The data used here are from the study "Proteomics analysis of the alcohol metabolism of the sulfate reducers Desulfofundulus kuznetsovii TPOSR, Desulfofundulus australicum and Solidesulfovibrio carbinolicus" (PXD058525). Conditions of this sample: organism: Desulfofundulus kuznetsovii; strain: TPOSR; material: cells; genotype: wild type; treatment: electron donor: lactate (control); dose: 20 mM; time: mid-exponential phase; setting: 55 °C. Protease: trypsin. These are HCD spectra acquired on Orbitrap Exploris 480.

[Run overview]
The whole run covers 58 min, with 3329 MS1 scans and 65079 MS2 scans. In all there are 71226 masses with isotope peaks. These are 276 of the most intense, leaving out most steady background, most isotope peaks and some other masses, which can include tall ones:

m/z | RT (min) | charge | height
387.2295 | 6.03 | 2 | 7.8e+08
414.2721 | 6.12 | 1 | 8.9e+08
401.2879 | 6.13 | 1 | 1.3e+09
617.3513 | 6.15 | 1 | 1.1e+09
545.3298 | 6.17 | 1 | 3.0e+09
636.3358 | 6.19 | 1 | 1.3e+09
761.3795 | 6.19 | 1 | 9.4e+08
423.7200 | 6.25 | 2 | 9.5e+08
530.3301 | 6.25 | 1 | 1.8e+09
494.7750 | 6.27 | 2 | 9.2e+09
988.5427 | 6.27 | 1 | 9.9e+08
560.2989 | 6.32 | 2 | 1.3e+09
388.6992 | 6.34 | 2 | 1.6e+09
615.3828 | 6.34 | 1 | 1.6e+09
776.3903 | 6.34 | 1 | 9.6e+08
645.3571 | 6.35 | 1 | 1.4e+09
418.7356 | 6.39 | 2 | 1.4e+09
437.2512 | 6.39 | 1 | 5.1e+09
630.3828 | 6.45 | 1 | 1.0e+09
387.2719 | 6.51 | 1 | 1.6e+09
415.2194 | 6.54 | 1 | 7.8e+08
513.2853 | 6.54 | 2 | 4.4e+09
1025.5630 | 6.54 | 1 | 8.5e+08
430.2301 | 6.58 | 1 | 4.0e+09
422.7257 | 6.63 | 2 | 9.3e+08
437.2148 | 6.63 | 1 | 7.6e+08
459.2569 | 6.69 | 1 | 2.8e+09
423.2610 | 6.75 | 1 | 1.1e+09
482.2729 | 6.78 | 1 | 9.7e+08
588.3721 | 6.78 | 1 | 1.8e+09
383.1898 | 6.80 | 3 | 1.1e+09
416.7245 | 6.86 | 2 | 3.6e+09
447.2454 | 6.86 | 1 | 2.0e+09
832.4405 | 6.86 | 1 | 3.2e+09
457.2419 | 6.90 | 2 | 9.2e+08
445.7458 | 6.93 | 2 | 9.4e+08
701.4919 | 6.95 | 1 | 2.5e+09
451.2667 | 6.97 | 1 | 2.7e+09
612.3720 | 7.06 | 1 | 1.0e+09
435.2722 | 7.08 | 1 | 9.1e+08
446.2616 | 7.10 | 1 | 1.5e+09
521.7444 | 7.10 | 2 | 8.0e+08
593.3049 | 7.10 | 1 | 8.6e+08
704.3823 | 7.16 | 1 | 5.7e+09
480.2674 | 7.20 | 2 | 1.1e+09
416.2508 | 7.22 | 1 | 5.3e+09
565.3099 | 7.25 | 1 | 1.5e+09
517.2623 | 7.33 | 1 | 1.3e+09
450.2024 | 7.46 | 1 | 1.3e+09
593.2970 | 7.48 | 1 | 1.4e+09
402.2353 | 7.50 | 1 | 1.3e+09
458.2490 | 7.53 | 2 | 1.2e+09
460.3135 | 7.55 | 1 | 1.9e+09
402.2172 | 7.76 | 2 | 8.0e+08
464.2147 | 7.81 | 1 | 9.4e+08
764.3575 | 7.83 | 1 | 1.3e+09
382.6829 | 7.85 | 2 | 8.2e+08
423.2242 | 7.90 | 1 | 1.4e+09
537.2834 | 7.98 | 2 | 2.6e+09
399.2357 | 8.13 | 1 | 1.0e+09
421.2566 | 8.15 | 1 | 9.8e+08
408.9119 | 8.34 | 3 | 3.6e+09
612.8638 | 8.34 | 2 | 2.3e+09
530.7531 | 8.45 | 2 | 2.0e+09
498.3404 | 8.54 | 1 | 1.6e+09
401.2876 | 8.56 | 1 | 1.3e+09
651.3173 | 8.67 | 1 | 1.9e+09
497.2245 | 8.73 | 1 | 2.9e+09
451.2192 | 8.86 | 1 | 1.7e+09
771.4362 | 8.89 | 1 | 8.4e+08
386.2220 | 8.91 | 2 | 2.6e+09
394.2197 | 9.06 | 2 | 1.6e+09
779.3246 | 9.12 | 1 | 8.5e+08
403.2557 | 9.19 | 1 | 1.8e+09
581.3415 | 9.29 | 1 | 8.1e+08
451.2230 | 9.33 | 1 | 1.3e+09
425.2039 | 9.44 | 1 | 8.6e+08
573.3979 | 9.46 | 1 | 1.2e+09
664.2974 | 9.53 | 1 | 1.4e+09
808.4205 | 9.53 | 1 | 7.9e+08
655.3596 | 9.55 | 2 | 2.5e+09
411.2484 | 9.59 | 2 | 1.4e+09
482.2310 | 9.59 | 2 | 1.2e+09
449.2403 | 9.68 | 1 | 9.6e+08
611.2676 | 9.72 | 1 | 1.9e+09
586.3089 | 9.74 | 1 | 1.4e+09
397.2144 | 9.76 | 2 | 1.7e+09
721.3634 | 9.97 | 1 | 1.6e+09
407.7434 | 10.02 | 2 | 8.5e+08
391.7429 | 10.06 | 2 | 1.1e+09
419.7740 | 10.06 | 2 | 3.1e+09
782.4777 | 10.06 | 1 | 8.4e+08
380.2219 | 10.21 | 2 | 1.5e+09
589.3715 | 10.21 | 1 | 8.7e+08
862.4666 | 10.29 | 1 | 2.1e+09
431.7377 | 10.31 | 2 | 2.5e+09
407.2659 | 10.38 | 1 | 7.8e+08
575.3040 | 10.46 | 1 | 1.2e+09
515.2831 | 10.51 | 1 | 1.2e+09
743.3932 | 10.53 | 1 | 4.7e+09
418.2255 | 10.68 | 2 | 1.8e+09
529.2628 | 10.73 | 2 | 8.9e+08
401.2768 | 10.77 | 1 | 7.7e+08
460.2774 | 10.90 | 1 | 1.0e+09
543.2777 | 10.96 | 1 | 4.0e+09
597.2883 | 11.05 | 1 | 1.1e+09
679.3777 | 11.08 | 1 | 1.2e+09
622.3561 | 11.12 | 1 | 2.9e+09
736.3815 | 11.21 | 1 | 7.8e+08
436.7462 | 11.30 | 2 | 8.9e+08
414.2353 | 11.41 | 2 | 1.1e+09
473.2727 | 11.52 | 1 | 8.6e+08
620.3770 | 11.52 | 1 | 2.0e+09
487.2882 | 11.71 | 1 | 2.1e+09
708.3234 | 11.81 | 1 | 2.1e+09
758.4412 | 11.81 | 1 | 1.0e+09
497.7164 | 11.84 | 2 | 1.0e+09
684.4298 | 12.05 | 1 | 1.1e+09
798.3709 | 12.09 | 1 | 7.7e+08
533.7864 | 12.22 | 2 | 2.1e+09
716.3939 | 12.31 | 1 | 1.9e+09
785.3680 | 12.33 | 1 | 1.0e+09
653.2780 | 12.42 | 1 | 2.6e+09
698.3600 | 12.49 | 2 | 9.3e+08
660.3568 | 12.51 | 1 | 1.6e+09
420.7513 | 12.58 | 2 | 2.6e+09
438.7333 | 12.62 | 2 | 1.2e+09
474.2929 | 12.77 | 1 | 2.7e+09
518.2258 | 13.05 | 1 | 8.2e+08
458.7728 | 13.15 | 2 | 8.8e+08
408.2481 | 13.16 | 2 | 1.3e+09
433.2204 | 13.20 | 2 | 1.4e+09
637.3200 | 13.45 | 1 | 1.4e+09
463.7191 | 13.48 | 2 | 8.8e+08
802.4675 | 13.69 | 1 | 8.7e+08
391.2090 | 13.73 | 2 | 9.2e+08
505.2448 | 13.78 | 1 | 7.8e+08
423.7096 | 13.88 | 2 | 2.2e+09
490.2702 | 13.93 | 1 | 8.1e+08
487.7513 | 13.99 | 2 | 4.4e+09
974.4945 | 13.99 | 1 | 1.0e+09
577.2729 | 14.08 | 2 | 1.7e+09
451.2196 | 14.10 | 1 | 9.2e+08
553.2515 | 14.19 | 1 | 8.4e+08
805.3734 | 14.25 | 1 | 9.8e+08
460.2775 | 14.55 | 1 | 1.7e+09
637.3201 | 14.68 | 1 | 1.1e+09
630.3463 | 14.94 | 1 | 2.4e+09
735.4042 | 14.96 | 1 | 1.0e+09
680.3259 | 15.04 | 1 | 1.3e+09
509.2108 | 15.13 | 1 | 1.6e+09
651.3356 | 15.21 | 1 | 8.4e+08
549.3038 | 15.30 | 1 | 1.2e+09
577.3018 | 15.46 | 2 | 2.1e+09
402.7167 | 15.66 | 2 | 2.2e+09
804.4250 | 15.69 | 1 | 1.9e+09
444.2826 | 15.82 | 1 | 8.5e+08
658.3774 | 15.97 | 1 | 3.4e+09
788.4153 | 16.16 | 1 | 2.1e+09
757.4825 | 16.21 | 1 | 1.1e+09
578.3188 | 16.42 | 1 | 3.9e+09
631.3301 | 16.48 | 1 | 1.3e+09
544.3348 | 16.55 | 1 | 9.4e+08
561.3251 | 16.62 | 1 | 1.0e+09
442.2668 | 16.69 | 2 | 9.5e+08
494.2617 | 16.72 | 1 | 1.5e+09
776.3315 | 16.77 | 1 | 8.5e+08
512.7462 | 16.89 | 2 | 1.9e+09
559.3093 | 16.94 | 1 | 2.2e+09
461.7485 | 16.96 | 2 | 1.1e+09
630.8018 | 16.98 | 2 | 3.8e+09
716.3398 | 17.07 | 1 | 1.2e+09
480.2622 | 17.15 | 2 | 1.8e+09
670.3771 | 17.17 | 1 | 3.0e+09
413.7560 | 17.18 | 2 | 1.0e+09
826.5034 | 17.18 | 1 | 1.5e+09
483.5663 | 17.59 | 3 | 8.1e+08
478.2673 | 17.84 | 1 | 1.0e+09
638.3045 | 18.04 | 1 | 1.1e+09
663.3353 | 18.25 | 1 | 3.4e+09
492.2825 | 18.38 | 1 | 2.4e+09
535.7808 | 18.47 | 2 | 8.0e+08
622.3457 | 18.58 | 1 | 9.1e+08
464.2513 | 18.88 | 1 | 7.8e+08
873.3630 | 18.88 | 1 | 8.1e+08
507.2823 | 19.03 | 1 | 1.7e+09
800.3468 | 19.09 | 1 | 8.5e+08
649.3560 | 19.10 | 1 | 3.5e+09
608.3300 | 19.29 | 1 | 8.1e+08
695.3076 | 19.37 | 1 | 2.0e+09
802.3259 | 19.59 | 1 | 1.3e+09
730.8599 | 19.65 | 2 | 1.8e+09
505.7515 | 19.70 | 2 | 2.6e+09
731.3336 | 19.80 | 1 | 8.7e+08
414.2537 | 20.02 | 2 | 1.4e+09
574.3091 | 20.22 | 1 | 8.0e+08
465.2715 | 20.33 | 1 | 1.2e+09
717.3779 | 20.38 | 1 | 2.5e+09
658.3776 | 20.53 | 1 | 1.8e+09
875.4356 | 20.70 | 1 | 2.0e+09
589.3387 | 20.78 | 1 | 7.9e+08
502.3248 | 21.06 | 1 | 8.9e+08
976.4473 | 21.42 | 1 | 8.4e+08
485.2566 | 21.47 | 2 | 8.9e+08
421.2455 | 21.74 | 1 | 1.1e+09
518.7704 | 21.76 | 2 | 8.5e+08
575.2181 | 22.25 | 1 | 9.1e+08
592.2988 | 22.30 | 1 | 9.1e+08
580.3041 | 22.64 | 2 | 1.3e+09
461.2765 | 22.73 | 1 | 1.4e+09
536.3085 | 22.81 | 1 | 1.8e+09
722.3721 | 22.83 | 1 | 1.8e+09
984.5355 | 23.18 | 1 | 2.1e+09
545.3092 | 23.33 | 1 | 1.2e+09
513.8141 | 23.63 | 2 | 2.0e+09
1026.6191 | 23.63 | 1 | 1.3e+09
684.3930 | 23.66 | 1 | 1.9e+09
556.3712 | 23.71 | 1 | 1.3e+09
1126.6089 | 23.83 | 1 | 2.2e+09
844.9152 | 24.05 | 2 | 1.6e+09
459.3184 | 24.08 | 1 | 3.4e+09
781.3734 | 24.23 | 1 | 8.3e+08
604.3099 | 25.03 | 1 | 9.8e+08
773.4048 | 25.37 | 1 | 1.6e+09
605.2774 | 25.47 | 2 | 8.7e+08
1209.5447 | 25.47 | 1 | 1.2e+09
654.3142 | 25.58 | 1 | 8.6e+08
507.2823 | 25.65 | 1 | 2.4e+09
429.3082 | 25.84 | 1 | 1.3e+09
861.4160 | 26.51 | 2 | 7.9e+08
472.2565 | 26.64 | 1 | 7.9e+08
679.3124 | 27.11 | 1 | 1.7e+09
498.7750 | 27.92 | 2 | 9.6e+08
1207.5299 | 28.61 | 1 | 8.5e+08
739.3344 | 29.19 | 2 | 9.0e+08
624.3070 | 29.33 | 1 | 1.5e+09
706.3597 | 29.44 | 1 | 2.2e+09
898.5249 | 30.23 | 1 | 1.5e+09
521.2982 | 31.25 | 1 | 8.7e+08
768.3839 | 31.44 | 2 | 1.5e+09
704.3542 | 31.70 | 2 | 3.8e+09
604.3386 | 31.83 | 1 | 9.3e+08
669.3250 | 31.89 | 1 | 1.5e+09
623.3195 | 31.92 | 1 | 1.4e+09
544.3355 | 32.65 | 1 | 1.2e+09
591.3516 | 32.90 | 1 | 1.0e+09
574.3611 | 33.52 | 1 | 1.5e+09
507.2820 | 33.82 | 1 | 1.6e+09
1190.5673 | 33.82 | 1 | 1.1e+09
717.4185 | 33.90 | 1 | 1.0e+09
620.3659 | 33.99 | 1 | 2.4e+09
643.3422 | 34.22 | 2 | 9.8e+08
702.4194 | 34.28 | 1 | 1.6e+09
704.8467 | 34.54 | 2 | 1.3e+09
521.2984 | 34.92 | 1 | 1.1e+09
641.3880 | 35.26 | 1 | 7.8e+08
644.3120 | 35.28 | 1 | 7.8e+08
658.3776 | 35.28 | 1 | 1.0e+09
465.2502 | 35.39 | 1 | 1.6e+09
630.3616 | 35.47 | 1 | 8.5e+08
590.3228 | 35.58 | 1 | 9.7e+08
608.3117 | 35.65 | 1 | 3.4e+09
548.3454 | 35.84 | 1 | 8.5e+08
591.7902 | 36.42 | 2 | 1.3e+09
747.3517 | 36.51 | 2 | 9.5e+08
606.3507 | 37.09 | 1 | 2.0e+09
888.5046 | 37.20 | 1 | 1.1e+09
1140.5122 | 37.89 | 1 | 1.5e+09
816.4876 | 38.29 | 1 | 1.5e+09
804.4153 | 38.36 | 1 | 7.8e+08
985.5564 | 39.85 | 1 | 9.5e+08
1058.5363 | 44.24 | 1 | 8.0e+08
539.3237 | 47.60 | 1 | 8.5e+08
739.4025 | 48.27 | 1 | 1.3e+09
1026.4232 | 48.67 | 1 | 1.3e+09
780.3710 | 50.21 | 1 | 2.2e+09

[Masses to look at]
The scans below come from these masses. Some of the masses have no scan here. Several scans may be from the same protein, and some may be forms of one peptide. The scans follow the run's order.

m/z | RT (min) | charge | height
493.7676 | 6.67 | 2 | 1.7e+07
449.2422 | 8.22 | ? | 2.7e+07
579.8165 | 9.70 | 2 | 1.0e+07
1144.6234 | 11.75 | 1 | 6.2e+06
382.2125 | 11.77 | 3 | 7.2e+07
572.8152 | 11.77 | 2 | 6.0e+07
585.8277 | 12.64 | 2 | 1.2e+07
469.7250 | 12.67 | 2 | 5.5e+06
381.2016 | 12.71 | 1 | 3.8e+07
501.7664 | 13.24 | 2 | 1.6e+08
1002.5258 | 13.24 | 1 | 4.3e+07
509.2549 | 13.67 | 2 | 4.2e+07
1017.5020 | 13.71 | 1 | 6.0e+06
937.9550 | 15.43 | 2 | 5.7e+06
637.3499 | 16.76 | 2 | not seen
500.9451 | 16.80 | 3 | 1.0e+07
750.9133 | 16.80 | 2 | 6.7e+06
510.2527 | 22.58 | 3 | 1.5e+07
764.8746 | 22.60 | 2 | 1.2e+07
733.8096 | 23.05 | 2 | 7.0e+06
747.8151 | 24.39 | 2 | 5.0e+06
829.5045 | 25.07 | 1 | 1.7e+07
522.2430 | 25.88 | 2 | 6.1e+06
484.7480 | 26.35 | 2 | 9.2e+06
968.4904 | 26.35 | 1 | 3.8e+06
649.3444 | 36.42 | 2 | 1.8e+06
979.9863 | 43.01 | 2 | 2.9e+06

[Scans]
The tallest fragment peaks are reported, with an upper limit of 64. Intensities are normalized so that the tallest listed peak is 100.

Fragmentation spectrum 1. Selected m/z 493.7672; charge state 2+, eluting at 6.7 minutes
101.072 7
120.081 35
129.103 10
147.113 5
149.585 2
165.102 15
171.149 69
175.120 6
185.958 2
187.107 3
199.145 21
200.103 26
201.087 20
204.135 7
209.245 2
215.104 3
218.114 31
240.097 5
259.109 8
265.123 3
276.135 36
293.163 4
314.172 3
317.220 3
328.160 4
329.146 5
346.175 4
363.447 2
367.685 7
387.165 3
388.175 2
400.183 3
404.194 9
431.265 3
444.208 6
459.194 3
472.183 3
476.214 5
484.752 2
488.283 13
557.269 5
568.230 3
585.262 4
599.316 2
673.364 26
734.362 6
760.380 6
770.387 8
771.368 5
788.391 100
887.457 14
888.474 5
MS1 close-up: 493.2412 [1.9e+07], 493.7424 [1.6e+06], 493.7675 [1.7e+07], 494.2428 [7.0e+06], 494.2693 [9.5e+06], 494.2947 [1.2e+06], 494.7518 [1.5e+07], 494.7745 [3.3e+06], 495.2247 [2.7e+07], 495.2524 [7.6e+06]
Explained peaks: y1 (147.11), y2 (204.14), y3 (317.22), y5 (431.27), y6 (488.28), y8 (673.36), y9 (788.39), y10 (887.46), b2 (199.15), b3 (314.17), y1-18 (129.10), y2-17 (187.11), y7-17 (599.32), y9-18 (770.39), y9-17 (771.37), a2 (171.15), internal VD (215.10), internal VDGQ (400.18), imm(Q) (101.07)
Interpretation: VVDGQGGGIGK (0.99)

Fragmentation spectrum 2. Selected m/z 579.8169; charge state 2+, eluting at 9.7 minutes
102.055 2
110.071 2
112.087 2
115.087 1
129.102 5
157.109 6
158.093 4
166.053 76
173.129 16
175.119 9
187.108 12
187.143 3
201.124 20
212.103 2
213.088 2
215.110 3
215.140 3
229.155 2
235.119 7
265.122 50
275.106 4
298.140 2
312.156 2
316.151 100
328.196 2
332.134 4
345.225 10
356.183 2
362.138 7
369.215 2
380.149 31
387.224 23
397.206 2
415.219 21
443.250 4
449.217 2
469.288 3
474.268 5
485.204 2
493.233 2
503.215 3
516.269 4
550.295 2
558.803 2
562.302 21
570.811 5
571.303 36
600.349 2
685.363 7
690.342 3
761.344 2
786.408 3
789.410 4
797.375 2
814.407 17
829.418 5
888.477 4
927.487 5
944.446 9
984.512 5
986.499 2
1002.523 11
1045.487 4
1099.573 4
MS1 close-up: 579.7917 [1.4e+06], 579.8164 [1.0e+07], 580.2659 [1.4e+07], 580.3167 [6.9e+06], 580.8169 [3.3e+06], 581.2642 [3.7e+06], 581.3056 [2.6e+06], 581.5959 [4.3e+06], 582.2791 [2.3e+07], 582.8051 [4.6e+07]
Explained peaks: y1 (175.12), y3 (345.23), y4 (474.27), y6 (690.34), y7 (789.41), y8 (888.48), y9 (1002.52), b4 (469.29), b6 (685.36), b7 (814.41), b8 (927.49), b9 (984.51), y1-18 (157.11), y1-17 (158.09), y3-17 (328.20), b7-17 (797.38), a7 (786.41), prec-18(2+) (570.81), prec-17(2+) (571.30), internal VSE-18 (298.14), internal VSE (316.15), internal VVSE (415.22), imm(E) (102.06), imm(R-17) (112.09)
Interpretation: RNVVSEEIGR (0.99)

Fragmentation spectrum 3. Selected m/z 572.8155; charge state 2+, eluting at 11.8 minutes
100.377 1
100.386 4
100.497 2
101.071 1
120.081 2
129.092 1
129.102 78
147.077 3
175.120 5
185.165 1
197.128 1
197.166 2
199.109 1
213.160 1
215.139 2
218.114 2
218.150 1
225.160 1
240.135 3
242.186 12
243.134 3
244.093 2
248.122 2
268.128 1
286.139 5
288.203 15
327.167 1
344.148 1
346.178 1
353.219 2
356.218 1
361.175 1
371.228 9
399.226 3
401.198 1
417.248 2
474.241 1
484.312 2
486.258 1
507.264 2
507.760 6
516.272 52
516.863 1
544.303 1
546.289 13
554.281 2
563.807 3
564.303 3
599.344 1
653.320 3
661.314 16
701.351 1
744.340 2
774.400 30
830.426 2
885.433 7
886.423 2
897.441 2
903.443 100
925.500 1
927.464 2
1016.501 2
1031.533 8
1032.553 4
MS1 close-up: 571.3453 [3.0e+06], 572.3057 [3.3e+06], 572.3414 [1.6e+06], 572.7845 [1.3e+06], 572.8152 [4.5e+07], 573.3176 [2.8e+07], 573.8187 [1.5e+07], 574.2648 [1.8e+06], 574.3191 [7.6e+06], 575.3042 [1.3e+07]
Explained peaks: y1 (175.12), y2 (288.20), y3 (417.25), y4 (546.29), y5 (661.31), y6 (774.40), y7 (903.44), y8 (1031.53), y8(2+) (516.27), b2 (242.19), b3 (371.23), b4 (484.31), b5 (599.34), y7-18 (885.43), y7-17 (886.42), y8-18(2+) (507.26), y8-17(2+) (507.76), b2-17 (225.16), b3-18 (353.22), prec-18(2+) (563.81), prec-17(2+) (564.30), internal EL-28 (215.14), internal EL (243.13), internal KELD (486.26)
Interpretation: IKELDEEIR (0.99)

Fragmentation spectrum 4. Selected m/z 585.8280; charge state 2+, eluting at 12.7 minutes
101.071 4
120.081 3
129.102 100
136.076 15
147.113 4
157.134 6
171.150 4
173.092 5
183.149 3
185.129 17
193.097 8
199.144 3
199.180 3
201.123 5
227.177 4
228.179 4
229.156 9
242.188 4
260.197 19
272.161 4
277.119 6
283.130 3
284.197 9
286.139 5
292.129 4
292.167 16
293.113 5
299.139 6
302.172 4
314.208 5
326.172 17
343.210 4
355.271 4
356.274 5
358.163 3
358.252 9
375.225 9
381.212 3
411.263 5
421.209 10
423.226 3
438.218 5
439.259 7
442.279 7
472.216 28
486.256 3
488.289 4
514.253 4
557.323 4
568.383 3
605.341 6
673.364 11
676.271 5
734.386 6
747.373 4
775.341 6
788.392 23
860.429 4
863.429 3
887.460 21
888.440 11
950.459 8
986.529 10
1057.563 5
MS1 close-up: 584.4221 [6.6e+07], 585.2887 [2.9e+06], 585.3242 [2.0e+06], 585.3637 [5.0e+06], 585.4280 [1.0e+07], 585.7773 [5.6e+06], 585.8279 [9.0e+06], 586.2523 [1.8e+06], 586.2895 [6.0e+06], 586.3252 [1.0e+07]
Against scan 1, this peptide measures about 184.12 Da heavier. Recurring here: that scan's y1, y6, y8, y9 and y10.
Explained peaks: y1 (147.11), y6 (488.29), y8 (673.36), y9 (788.39), y10 (887.46), y11 (986.53), y12 (1057.56), b2 (185.13), b3 (284.20), y1-18 (129.10), a2 (157.13), imm(Q) (101.07)
Interpretation: IAVVDGQGGGIGK (0.99)

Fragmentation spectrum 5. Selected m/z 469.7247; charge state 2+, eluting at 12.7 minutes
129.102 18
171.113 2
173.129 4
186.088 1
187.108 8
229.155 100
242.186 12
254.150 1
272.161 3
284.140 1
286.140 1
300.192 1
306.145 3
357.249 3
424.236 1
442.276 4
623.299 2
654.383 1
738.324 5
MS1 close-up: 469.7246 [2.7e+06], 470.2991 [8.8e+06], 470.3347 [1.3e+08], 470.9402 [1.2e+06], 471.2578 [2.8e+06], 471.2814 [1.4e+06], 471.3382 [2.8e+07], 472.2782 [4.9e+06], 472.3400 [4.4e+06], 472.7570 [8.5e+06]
Explained peaks: y5 (623.30), y6 (738.32), a2 (173.13)
Interpretation: TVDGYMPR (0.75) or something unlisted (0.25)

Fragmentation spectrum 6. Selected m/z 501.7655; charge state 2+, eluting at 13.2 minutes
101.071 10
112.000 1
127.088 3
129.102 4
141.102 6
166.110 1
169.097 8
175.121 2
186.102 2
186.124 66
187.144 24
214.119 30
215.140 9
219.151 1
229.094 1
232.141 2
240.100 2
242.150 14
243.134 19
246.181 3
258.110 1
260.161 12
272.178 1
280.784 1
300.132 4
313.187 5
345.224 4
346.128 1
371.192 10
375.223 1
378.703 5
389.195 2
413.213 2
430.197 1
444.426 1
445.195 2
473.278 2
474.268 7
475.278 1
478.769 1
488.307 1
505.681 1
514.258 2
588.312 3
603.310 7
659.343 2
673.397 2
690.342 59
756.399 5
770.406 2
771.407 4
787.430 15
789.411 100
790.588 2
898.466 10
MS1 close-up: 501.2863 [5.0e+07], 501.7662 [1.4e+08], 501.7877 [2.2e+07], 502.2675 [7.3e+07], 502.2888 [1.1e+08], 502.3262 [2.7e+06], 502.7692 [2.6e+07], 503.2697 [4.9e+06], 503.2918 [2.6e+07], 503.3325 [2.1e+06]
Relative to scan 2, this peptide measures about 156.10 Da lighter. Recurring here: that scan's y1, y3, y4, y6 and y7. Shifted by that mass: scan 2's b4 to 313.19 (b3 here).
Explained peaks: y1 (175.12), y2 (232.14), y3 (345.22), y4 (474.27), y5 (603.31), y6 (690.34), y7 (789.41), b2 (214.12), b3 (313.19), y7-18 (771.41), a2 (186.12), internal EI-28 (215.14), internal EI (243.13), internal SEE (346.13), internal VSEE (445.20)
Interpretation: NVVSEEIGR (0.98)

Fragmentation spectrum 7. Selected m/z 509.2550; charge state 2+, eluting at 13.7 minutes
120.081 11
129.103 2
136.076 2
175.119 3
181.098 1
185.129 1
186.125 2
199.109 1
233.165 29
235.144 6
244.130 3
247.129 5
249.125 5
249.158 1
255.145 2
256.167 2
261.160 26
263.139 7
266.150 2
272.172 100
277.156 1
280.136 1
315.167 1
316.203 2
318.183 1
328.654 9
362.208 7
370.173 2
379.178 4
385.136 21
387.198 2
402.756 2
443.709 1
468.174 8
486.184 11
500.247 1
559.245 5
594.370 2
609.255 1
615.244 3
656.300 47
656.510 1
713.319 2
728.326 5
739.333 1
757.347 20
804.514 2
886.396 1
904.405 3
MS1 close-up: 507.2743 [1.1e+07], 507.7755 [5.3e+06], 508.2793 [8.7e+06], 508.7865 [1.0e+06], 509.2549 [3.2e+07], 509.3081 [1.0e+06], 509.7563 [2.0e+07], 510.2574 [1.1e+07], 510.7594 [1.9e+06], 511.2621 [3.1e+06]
Explained peaks: y1 (175.12), y2 (272.17), y3 (387.20), y5 (559.25), y6 (656.30), y6(2+) (328.65), y7 (757.35), y7(2+) (379.18), b2 (261.16), b3 (362.21), y2-17 (255.15), y3-17 (370.17), y7-18 (739.33), y8-18(2+) (443.71), b7-18 (728.33), a2 (233.17), prec-18(2+) (500.25), internal TP-18 (181.10), internal TP (199.11), internal FT (249.13), internal PGDD (385.14), imm(F) (120.08)
Interpretation: LFTPGDDPR (0.99)

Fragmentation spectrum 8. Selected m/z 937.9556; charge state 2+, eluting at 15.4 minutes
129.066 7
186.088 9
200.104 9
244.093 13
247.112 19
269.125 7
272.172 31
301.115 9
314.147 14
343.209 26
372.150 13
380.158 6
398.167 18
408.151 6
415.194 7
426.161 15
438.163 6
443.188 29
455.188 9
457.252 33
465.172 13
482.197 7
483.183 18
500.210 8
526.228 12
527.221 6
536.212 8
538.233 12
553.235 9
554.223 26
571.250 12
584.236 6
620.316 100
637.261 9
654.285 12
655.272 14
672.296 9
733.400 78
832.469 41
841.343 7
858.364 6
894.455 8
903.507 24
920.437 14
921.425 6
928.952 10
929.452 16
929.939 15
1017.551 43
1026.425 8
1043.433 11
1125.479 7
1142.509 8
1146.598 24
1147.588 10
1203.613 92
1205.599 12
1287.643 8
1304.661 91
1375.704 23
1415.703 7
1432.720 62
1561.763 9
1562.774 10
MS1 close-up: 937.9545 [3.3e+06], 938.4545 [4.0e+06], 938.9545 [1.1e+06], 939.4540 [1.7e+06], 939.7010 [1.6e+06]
Explained peaks: y2 (272.17), y3 (343.21), y4 (457.25), y5 (620.32), y6 (733.40), y7 (832.47), y8 (903.51), y9 (1017.55), y10 (1146.60), y11 (1203.61), y12 (1304.66), y13 (1375.70), y14 (1432.72), y15 (1561.76), b2 (129.07), b3 (200.10), b4 (314.15), b5 (443.19), b6 (500.21), b7 (571.25), b8 (672.30), b10 (858.36), b12 (1043.43), b13 (1142.51), y12-17 (1287.64), y14-17 (1415.70), b5-17 (426.16), b6-18 (482.20), b6-17 (483.18), b7-18 (553.24), b7-17 (554.22), b8-18 (654.29), b8-17 (655.27), b13-17 (1125.48), a5 (415.19), prec-18(2+) (928.95), internal AN (186.09), internal NE (244.09), internal NEG (301.12), internal GANE (372.15), prec-18(2+) 13C (929.45), y15 13C (1562.77)
Interpretation: AGANEGATGENAVIYNAPR (0.99)

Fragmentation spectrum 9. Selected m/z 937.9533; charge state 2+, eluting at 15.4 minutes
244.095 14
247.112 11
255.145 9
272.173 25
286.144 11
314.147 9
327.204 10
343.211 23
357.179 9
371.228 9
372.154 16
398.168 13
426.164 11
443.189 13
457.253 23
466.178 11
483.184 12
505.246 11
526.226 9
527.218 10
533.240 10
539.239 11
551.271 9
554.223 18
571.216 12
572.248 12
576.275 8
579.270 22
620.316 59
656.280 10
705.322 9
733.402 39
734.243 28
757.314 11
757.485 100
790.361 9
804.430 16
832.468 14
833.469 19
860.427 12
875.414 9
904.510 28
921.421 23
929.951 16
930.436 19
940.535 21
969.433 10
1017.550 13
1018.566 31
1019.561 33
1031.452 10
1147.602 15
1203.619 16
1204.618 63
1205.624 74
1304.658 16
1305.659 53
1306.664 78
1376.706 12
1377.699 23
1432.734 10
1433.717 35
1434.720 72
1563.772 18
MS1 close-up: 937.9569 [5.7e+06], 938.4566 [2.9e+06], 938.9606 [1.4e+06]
The same precursor as scan 8 and at about the same time. Shared peaks include that scan's y4, y5, y6, y7, y9, y11, y12 and y14.
Explained peaks: y2 (272.17), y3 (343.21), y4 (457.25), y5 (620.32), y6 (733.40), y7 (832.47), y9 (1017.55), y11 (1203.62), y12 (1304.66), y14 (1432.73), b4 (314.15), b5 (443.19), y2-17 (255.15), b5-17 (426.16), b6-17 (483.18), b7-17 (554.22), internal GANE (372.15)
Interpretation: AGANEGATGENAVIYNAPR (0.99)

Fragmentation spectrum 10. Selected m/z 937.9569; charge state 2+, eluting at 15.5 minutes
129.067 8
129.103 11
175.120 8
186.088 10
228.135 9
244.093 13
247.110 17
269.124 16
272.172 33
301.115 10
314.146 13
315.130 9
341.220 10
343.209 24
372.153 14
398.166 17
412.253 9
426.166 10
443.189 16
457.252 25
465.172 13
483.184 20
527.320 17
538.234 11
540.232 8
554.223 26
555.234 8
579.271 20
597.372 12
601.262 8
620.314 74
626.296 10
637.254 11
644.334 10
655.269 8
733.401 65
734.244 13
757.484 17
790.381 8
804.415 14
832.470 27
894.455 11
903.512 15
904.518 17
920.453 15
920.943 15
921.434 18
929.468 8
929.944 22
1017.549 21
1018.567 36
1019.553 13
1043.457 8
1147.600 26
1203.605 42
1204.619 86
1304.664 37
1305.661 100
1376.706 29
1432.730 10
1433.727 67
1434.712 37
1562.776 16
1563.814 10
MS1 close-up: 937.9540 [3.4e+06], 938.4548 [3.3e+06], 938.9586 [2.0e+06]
Same precursor as scan 8 and at about the same time. The peaks in common include scan 8's y5, y6, y7, y8, y9, y11, y12 and y14.
Explained peaks: y1 (175.12), y2 (272.17), y3 (343.21), y4 (457.25), y5 (620.31), y6 (733.40), y7 (832.47), y8 (903.51), y9 (1017.55), y11 (1203.61), y12 (1304.66), y14 (1432.73), b2 (129.07), b4 (314.15), b5 (443.19), b12 (1043.46), b5-17 (426.17), b6-17 (483.18), b7-17 (554.22), b8-17 (655.27), internal NEG (301.12), internal ANE (315.13), internal GANE (372.15), y8 13C (904.52)
Interpretation: AGANEGATGENAVIYNAPR (0.99)

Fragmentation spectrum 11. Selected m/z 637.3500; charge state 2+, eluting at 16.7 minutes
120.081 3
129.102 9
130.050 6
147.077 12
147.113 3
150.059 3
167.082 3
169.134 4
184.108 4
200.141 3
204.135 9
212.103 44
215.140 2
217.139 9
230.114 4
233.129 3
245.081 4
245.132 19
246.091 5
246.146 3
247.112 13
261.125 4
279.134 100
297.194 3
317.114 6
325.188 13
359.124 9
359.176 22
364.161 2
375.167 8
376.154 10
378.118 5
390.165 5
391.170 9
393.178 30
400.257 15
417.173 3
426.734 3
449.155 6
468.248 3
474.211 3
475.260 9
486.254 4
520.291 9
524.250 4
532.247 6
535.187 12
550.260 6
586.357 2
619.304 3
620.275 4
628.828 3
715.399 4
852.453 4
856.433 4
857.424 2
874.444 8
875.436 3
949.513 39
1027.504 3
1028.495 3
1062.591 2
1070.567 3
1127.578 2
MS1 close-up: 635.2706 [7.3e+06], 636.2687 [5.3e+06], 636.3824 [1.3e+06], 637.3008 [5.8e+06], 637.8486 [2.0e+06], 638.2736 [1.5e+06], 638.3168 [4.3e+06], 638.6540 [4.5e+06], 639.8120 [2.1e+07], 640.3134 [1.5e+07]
Explained peaks: y1 (147.11), y2 (204.14), y4 (400.26), y6 (586.36), y7 (715.40), y8 (852.45), y8(2+) (426.73), y9 (949.51), y9(2+) (475.26), y10 (1062.59), b2 (212.10), b3 (325.19), b8 (874.44), b9(2+) (486.25), b10 (1070.57), b11 (1127.58), y1-18 (129.10), b8-18 (856.43), b8-17 (857.42), a2 (184.11), a3 (297.19), internal PHE (364.16), internal PHESV (550.26)
Interpretation: PNIPHESVPVGK (0.99)

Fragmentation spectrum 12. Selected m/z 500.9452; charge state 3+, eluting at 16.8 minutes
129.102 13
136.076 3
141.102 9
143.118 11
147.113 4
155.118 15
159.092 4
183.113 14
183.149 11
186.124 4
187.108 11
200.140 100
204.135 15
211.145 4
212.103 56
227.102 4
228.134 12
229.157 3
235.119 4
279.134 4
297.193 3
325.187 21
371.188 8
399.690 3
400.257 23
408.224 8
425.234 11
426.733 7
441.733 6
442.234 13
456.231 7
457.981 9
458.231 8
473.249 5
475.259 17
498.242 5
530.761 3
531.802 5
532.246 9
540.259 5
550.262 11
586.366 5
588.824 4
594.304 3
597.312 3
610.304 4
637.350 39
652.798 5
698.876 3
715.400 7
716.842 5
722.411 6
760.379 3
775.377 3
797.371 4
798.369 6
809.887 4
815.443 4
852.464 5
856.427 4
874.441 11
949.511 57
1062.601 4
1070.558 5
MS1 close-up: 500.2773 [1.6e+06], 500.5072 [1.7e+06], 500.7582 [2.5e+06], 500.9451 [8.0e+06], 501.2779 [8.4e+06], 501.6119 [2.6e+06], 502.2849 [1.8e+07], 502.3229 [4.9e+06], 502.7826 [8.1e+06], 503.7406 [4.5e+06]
Against scan 11, the neutral mass is about 227.13 Da heavier. Recurring here: scan 11's y2, y4, y7, y8, y8(2+), y9, y9(2+) and y10.
Explained peaks: y1 (147.11), y2 (204.14), y4 (400.26), y7 (715.40), y8 (852.46), y8(2+) (426.73), y9 (949.51), y9(2+) (475.26), y10 (1062.60), y10(2+) (531.80), y11(2+) (588.82), y12(2+) (637.35), y12(3+) (425.23), b2 (228.13), b3 (325.19), y1-18 (129.10), y2-18 (186.12), y2-17 (187.11), a2 (200.14), a3 (297.19), internal IP-28 (183.15), internal IP (211.15), internal PN (212.10), internal PH (235.12), internal PHESV (550.26)
Interpretation: NIPNIPHESVPVGK (0.99)

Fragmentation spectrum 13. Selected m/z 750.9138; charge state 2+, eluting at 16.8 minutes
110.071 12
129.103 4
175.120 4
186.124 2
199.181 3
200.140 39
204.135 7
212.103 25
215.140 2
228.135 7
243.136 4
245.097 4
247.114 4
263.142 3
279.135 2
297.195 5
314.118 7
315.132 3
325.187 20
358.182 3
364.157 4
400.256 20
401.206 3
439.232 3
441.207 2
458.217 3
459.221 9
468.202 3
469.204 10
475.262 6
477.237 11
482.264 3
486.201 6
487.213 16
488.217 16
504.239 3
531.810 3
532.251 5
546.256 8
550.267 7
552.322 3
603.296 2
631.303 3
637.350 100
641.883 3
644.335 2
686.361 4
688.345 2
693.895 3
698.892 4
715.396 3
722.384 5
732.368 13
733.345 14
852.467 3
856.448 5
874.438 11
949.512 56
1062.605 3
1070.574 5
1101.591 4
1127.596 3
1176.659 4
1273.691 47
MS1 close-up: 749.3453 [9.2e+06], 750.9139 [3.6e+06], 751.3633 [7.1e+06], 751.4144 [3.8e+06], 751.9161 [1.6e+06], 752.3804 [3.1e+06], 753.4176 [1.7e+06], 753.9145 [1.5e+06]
Same neutral mass as scan 12, at another charge and at about the same time. The peaks in common include that scan's y4, y7, y8, y9, y9(2+), y10, y10(2+) and y12(2+).
Explained peaks: y2 (204.14), y4 (400.26), y7 (715.40), y8 (852.47), y9 (949.51), y9(2+) (475.26), y10 (1062.61), y10(2+) (531.81), y11 (1176.66), y12 (1273.69), y12(2+) (637.35), y13(2+) (693.90), b2 (228.14), b3 (325.19), b4 (439.23), b5 (552.32), b10 (1101.59), y1-18 (129.10), y2-18 (186.12), a2 (200.14), a3 (297.20), internal PN (212.10), internal PHESV (550.27), internal PNIPHE (688.35), imm(H) (110.07)
Interpretation: NIPNIPHESVPVGK (0.99)

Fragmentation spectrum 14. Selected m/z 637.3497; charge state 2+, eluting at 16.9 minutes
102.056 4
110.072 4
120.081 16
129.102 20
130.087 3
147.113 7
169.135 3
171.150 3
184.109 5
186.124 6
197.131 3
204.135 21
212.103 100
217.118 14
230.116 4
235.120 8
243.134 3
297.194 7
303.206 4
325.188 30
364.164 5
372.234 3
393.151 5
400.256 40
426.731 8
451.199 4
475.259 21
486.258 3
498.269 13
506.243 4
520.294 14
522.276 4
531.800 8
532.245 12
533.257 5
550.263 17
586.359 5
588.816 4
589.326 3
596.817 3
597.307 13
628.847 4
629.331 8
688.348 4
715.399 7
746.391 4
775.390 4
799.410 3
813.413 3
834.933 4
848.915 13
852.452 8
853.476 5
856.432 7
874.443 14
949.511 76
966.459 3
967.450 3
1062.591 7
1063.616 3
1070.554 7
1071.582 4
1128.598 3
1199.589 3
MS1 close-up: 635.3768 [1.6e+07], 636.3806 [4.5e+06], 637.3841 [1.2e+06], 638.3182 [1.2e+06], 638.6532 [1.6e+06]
The same precursor as scan 11 and at about the same time. The peaks in common include scan 11's y4, y6, y7, y8, y8(2+), y9, y9(2+) and y10.
Explained peaks: y1 (147.11), y2 (204.14), y3 (303.21), y4 (400.26), y6 (586.36), y7 (715.40), y8 (852.45), y8(2+) (426.73), y9 (949.51), y9(2+) (475.26), y10 (1062.59), y10(2+) (531.80), y11(2+) (588.82), b2 (212.10), b3 (325.19), b6 (688.35), b8 (874.44), b9(2+) (486.26), b10 (1070.55), y1-18 (129.10), y1-17 (130.09), y2-18 (186.12), b8-18 (856.43), a2 (184.11), a3 (297.19), internal VP-28 (169.14), internal VP (197.13), internal PH (235.12), internal PHE (364.16), internal PHESV (550.26), imm(E) (102.06), imm(H) (110.07)
Interpretation: PNIPHESVPVGK (0.99)

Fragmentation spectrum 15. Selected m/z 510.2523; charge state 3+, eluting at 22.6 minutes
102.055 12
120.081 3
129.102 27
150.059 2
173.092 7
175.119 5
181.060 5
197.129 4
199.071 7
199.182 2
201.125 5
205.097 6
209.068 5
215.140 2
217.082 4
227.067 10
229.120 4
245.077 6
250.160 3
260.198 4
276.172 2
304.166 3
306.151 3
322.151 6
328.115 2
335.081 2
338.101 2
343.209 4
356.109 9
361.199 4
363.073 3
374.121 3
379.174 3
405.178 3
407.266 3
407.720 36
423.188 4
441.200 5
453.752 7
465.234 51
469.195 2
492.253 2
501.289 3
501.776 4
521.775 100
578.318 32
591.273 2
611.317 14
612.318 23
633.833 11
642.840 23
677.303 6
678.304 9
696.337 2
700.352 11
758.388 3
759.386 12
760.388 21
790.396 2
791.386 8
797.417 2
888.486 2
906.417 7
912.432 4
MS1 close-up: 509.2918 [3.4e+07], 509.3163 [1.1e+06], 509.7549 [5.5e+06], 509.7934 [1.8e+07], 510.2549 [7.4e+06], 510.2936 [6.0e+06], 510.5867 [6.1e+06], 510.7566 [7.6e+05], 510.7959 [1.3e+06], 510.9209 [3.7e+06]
Explained peaks: y1 (175.12), y3 (343.21), y4(2+) (250.16), y6(2+) (407.72), y7(2+) (465.23), y8(2+) (521.78), y9(2+) (578.32), y10(2+) (642.84), y11(2+) (700.35), b2 (245.08), b3 (374.12), y7-17 (912.43), y10-18(2+) (633.83), b2-18 (227.07), b3-18 (356.11), b4-18 (469.20), a1 (102.06), a2 (217.08), internal ID-28 (201.13), internal ID (229.12)
Interpretation: EDEIIDWERPAR (0.99)

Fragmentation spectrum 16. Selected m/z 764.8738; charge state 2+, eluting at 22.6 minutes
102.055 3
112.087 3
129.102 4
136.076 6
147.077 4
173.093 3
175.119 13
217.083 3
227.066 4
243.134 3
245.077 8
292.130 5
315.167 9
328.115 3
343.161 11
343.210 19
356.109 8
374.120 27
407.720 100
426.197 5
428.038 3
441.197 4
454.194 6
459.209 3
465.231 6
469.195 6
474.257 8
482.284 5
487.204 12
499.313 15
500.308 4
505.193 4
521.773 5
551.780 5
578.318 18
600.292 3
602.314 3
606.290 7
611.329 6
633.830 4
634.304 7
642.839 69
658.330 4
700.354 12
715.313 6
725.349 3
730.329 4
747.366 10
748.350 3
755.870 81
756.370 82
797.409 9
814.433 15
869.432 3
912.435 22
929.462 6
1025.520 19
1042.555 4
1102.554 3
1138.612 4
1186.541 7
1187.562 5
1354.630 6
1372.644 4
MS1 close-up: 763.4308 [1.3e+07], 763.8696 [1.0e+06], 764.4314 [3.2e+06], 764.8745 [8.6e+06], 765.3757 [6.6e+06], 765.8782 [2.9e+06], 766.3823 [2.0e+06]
The same neutral mass as scan 15, at another charge and at about the same time. Shared peaks include scan 15's y1, y3, y6(2+), y7(2+), y8(2+), y9(2+), y10(2+) and y11(2+).
Explained peaks: y1 (175.12), y3 (343.21), y4 (499.31), y6 (814.43), y6(2+) (407.72), y7 (929.46), y7(2+) (465.23), y8(2+) (521.77), y9(2+) (578.32), y10(2+) (642.84), y11(2+) (700.35), b2 (245.08), b3 (374.12), b4 (487.20), b5 (600.29), b6 (715.31), b9 (1186.54), b11 (1354.63), y4-17 (482.28), y5-17 (611.33), y6-17 (797.41), y7-17 (912.44), y8-17 (1025.52), y9-17 (1138.61), y10-18(2+) (633.83), b2-18 (227.07), b3-18 (356.11), b4-18 (469.20), a1 (102.06), a2 (217.08), a4 (459.21), prec-18(2+) (755.87), internal EI (243.13), imm(R-17) (112.09), prec-18(2+) 13C (756.37)
Interpretation: EDEIIDWERPAR (0.99)

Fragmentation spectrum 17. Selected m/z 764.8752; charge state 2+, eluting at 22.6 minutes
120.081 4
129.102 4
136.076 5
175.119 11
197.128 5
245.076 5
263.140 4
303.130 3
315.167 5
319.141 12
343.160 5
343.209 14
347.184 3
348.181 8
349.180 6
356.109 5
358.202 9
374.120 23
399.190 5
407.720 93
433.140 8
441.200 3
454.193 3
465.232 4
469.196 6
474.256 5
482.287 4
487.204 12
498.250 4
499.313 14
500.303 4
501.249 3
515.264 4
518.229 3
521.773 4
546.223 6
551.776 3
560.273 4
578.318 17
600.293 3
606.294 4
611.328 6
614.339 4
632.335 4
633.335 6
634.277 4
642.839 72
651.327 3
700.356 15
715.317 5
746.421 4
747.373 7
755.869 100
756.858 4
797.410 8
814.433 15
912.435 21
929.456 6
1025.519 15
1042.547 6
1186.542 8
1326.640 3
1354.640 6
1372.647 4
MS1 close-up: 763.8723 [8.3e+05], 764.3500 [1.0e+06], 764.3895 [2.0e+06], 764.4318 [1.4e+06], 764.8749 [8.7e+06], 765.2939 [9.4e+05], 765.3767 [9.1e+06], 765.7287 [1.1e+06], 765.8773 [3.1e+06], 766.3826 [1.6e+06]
Same neutral mass as scan 15, at another charge and at about the same time. Shared peaks include scan 15's y1, y3, y6(2+), y7(2+), y8(2+), y9(2+), y10(2+) and y11(2+).
Explained peaks: y1 (175.12), y3 (343.21), y4 (499.31), y6 (814.43), y6(2+) (407.72), y7 (929.46), y7(2+) (465.23), y8 (1042.55), y8(2+) (521.77), y9(2+) (578.32), y10(2+) (642.84), y11(2+) (700.36), b2 (245.08), b3 (374.12), b4 (487.20), b5 (600.29), b6 (715.32), b9 (1186.54), b11 (1354.64), y4-17 (482.29), y5-17 (611.33), y6-17 (797.41), y7-17 (912.44), y8-17 (1025.52), b3-18 (356.11), b4-18 (469.20), a11 (1326.64), prec-18(2+) (755.87)
Interpretation: EDEIIDWERPAR (0.99)

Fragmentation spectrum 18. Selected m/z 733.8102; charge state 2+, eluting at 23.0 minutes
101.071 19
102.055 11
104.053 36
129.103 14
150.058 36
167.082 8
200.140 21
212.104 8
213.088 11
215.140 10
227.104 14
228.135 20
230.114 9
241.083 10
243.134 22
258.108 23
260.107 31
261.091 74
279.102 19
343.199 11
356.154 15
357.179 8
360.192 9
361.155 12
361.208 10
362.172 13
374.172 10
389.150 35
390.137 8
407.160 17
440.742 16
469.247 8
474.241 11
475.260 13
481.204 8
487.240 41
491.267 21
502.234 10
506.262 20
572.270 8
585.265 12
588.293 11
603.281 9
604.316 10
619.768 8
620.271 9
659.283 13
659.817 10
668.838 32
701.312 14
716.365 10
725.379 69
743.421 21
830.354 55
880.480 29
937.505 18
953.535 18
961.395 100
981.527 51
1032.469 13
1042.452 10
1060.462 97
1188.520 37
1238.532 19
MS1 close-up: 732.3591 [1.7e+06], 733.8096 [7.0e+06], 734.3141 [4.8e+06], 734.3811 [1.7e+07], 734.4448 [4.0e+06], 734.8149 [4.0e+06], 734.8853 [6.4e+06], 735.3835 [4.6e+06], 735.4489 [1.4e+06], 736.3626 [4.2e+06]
Explained peaks: y1 (150.06), y2 (279.10), y3 (407.16), b2 (200.14), b6 (572.27), b7 (701.31), b8 (830.35), b9 (961.40), b9(2+) (481.20), b10 (1060.46), b11 (1188.52), b12(2+) (659.28), y2-18 (261.09), y3-18 (389.15), y3-17 (390.14), b10-18 (1042.45), a10 (1032.47), internal VQ (228.14), internal QE-28 (230.11), internal QE (258.11), internal VQE (357.18), imm(Q) (101.07), imm(E) (102.06), imm(M) (104.05)
Interpretation: KAGEDAEEMVQEM (0.99)

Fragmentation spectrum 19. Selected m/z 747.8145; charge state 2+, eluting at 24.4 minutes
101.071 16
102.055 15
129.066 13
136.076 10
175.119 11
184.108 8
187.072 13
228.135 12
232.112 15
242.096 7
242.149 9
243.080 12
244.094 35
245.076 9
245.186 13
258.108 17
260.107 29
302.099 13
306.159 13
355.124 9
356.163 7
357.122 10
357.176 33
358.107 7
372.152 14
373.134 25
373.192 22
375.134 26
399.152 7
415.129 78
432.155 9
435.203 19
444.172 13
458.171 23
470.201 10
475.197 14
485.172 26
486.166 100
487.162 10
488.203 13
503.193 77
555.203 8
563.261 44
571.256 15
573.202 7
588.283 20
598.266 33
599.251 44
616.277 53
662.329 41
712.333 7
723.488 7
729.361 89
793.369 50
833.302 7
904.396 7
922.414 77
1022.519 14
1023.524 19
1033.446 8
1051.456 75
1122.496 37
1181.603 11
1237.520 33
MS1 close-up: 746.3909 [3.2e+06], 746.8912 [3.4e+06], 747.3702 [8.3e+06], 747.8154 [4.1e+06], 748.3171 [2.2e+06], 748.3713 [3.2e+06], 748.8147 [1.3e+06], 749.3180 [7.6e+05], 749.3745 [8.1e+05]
Explained peaks: y1 (175.12), y2 (306.16), y3 (435.20), y4 (563.26), y5 (662.33), y6 (793.37), y7 (922.41), y8 (1051.46), y9 (1122.50), y10 (1237.52), b2 (129.07), b3 (258.11), b4 (373.13), b5 (444.17), b8 (833.30), y7-18 (904.40), y8-18 (1033.45), b4-18 (355.12), b6-18 (555.20), a2 (101.07), internal GED (302.10), internal VQE (357.18), imm(E) (102.06)
Interpretation: AGEDAEEMVQEMR (0.99)

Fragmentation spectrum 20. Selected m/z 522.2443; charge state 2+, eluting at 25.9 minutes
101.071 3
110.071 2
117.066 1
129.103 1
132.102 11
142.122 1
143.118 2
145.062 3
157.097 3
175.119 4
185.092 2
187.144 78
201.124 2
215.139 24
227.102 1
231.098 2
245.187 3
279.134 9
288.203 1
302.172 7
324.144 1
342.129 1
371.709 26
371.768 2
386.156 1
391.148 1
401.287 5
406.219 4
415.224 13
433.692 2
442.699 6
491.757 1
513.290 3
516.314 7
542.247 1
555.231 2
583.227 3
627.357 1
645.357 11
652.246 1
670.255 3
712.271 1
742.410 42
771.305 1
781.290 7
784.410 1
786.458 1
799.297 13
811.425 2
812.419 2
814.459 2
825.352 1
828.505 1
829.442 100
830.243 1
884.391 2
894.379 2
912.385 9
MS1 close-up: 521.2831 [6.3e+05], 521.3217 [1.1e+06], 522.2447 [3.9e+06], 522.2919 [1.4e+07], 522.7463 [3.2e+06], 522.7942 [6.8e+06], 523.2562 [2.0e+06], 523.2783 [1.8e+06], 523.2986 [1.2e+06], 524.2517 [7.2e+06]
Explained peaks: y1 (132.10), y2 (245.19), y6 (784.41), b2 (145.06), b5 (583.23), b6 (670.26), b7 (799.30), b8 (912.39), b6-18 (652.25), b7-18 (781.29), b7-18(2+) (391.15), b8-18 (894.38), a2 (117.07), a5 (555.23), a7 (771.31), a8 (884.39), imm(H) (110.07)
Interpretation: SGDWHSELL (0.90)

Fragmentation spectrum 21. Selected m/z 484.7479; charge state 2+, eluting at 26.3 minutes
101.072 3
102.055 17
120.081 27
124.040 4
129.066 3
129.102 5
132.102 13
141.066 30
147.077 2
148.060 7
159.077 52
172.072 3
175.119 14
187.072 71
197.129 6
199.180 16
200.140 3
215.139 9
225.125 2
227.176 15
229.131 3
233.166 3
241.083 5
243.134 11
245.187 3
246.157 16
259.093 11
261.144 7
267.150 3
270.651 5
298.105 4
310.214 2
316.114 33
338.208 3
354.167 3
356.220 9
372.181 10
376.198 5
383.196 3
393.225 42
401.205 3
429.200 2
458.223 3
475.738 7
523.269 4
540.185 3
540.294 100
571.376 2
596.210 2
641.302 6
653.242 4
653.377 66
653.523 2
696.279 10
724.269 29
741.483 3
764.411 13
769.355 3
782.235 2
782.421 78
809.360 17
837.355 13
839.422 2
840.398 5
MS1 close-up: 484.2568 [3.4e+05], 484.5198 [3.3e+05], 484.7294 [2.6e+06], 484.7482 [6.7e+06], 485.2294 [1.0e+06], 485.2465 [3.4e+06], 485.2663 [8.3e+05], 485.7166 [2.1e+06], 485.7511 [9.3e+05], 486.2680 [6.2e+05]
Explained peaks: y1 (175.12), y2 (246.16), y3 (393.23), y4 (540.29), y4(2+) (270.65), y5 (653.38), y6 (782.42), b2 (187.07), b3 (316.11), b4 (429.20), y2-17 (229.13), y3-17 (376.20), y4-17 (523.27), y6-18 (764.41), b3-18 (298.11), a2 (159.08), a4 (401.21), prec-18(2+) (475.74), internal EL-28 (215.14), internal EL-18 (225.13), internal EE-18 (241.08), internal EL (243.13), internal EE (259.09), imm(E) (102.06), imm(F) (120.08)
Interpretation: GEELFFAR (0.99)

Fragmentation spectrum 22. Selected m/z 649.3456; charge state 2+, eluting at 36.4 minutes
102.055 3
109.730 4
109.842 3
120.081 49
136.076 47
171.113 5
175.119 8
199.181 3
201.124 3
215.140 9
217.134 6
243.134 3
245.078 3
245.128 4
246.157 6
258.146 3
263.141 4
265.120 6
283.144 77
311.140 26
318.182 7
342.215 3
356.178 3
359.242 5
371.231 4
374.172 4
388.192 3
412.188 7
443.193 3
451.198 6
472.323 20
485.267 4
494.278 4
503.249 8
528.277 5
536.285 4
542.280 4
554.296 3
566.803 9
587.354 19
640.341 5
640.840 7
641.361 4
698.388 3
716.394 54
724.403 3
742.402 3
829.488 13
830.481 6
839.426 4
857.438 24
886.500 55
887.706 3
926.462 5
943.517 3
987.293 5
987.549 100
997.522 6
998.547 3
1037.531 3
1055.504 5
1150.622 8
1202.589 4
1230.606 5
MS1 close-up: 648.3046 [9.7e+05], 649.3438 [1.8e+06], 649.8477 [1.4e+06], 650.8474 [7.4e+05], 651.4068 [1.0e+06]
Explained peaks: y1 (175.12), y2 (246.16), y3 (359.24), y4 (472.32), y5 (587.35), y6 (716.39), y8 (886.50), y9 (987.55), y9(2+) (494.28), y10 (1150.62), b2 (311.14), b3 (412.19), y3-17 (342.22), y6-18 (698.39), y10-18(2+) (566.80), b4-18 (451.20), a2 (283.14), prec-18(2+) (640.34), internal GI (171.11), internal IE-28 (215.14), internal IE (243.13), internal ED (245.08), internal YT (265.12), imm(E) (102.06), imm(F) (120.08), imm(Y) (136.08), prec-18(2+) 13C (640.84)
Interpretation: FYTGIEDILAR (0.99)

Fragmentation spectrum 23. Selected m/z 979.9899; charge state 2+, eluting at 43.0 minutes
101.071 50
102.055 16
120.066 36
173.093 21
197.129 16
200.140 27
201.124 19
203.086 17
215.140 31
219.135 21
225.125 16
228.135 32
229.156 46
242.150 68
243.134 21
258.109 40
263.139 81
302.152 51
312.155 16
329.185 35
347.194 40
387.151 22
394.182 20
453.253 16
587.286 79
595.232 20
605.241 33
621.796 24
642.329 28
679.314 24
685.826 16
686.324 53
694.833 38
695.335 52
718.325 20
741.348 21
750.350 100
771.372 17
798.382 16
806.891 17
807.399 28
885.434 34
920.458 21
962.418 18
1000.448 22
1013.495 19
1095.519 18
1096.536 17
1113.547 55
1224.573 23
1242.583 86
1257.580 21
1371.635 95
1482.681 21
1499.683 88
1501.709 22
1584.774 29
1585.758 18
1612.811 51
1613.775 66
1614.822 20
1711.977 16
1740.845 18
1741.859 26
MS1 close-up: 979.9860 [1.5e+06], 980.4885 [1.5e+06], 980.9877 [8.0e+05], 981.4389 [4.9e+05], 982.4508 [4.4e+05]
Explained peaks: y1 (120.07), y2 (219.14), y3 (347.19), b2 (243.13), b7 (885.43), b8 (1000.45), b9 (1113.55), b10 (1242.58), b10(2+) (621.80), b11 (1371.64), b11(2+) (686.32), b12 (1499.68), b12(2+) (750.35), b13(2+) (806.89), b14 (1740.85), b15(2+) (920.46), y2-18 (201.12), y3-18 (329.19), y13-17 (1584.77), b2-18 (225.13), b9-18 (1095.52), b9-17 (1096.54), b10-18 (1224.57), b12-17 (1482.68), b12-18(2+) (741.35), b13-17(2+) (798.38), a1 (102.06), a2 (215.14), internal QV-28 (200.14), internal QV (228.14), internal QI (242.15), internal EQ (258.11), internal EEQ (387.15), imm(Q) (101.07), b13(2+) 13C (807.40), b14 13C (1741.86)
Interpretation: ELDEEIRDLEEQIQVT (0.90)

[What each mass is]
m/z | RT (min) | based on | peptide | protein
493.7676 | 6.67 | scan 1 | VVDGQGGGIGK | DUF3842 family protein (A0A1M6B9I2)
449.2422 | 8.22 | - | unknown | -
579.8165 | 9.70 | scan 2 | RNVVSEEIGR | serS
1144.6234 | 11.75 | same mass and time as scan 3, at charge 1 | IKELDEEIR | serS
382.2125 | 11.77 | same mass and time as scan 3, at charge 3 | IKELDEEIR | serS
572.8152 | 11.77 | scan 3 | IKELDEEIR | serS
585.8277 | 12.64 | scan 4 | IAVVDGQGGGIGK | DUF3842 family protein (A0A1M6B9I2)
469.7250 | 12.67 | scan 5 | TVDGYMPR (uncertain) | HepT-like domain-containing protein (A0A6N7IPE6), if the peptide is right
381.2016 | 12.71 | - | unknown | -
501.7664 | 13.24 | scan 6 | NVVSEEIGR | serS
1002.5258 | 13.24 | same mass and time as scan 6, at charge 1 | NVVSEEIGR | serS
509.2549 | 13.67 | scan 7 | LFTPGDDPR | Citrate lyase subunit beta / citryl-CoA lyase (A0A1M4T8Z6)
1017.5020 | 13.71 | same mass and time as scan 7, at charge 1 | LFTPGDDPR | Citrate lyase subunit beta / citryl-CoA lyase (A0A1M4T8Z6)
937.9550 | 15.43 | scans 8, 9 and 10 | AGANEGATGENAVIYNAPR | DUF3842 family protein (A0A1M6B9I2)
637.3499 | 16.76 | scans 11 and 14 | PNIPHESVPVGK | serS
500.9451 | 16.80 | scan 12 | NIPNIPHESVPVGK | serS
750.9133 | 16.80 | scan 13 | NIPNIPHESVPVGK | serS
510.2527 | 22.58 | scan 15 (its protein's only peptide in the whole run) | EDEIIDWERPAR | fmt (rests on one peptide)
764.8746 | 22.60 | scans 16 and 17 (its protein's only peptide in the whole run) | EDEIIDWERPAR | fmt (rests on one peptide)
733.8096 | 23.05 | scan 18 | KAGEDAEEMVQEM | serS
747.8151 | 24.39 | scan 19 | AGEDAEEMVQEMR | serS
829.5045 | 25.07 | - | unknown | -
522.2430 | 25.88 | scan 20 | SGDWHSELL | HepT-like domain-containing protein (A0A6N7IPE6)
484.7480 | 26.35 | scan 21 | GEELFFAR | Citrate lyase subunit beta / citryl-CoA lyase (A0A1M4T8Z6)
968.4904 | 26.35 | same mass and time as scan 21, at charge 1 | GEELFFAR | Citrate lyase subunit beta / citryl-CoA lyase (A0A1M4T8Z6)
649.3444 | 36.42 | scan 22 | FYTGIEDILAR | HepT-like domain-containing protein (A0A6N7IPE6)
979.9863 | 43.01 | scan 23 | ELDEEIRDLEEQIQVT | serS

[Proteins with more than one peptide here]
- Scans 1, 4, 8, 9 and 10: 3 peptides of DUF3842 family protein (SAMN02745219_00357, A0A1M6B9I2, Desulfofundulus thermosubterraneus). These scans cover residues 3-15 and 47-65 of its 138 residues.
- Scans 2, 3, 6, 11, 12, 13, 14, 18, 19 and 23: 8 peptides of Serine--tRNA ligase (serS, A0A1M6LFE2, Desulfofundulus thermosubterraneus). These scans cover residues 51-60, 63-76, 82-99 and 102-115 of its 424 residues.
- Scans 7 and 21: 2 peptides of Citrate lyase subunit beta / citryl-CoA lyase (SAMN02745218_00257, A0A1M4T8Z6, Desulfofundulus australicus). These scans cover residues 8-16 and 166-173 of its 290 residues.
- Scans 20 and 22: 2 peptides of HepT-like domain-containing protein (GFC01_06405, A0A6N7IPE6, Desulfofundulus thermobenzoicus). These scans cover residues 59-69 and 81-89 of its 169 residues. Scan 5 may belong here too.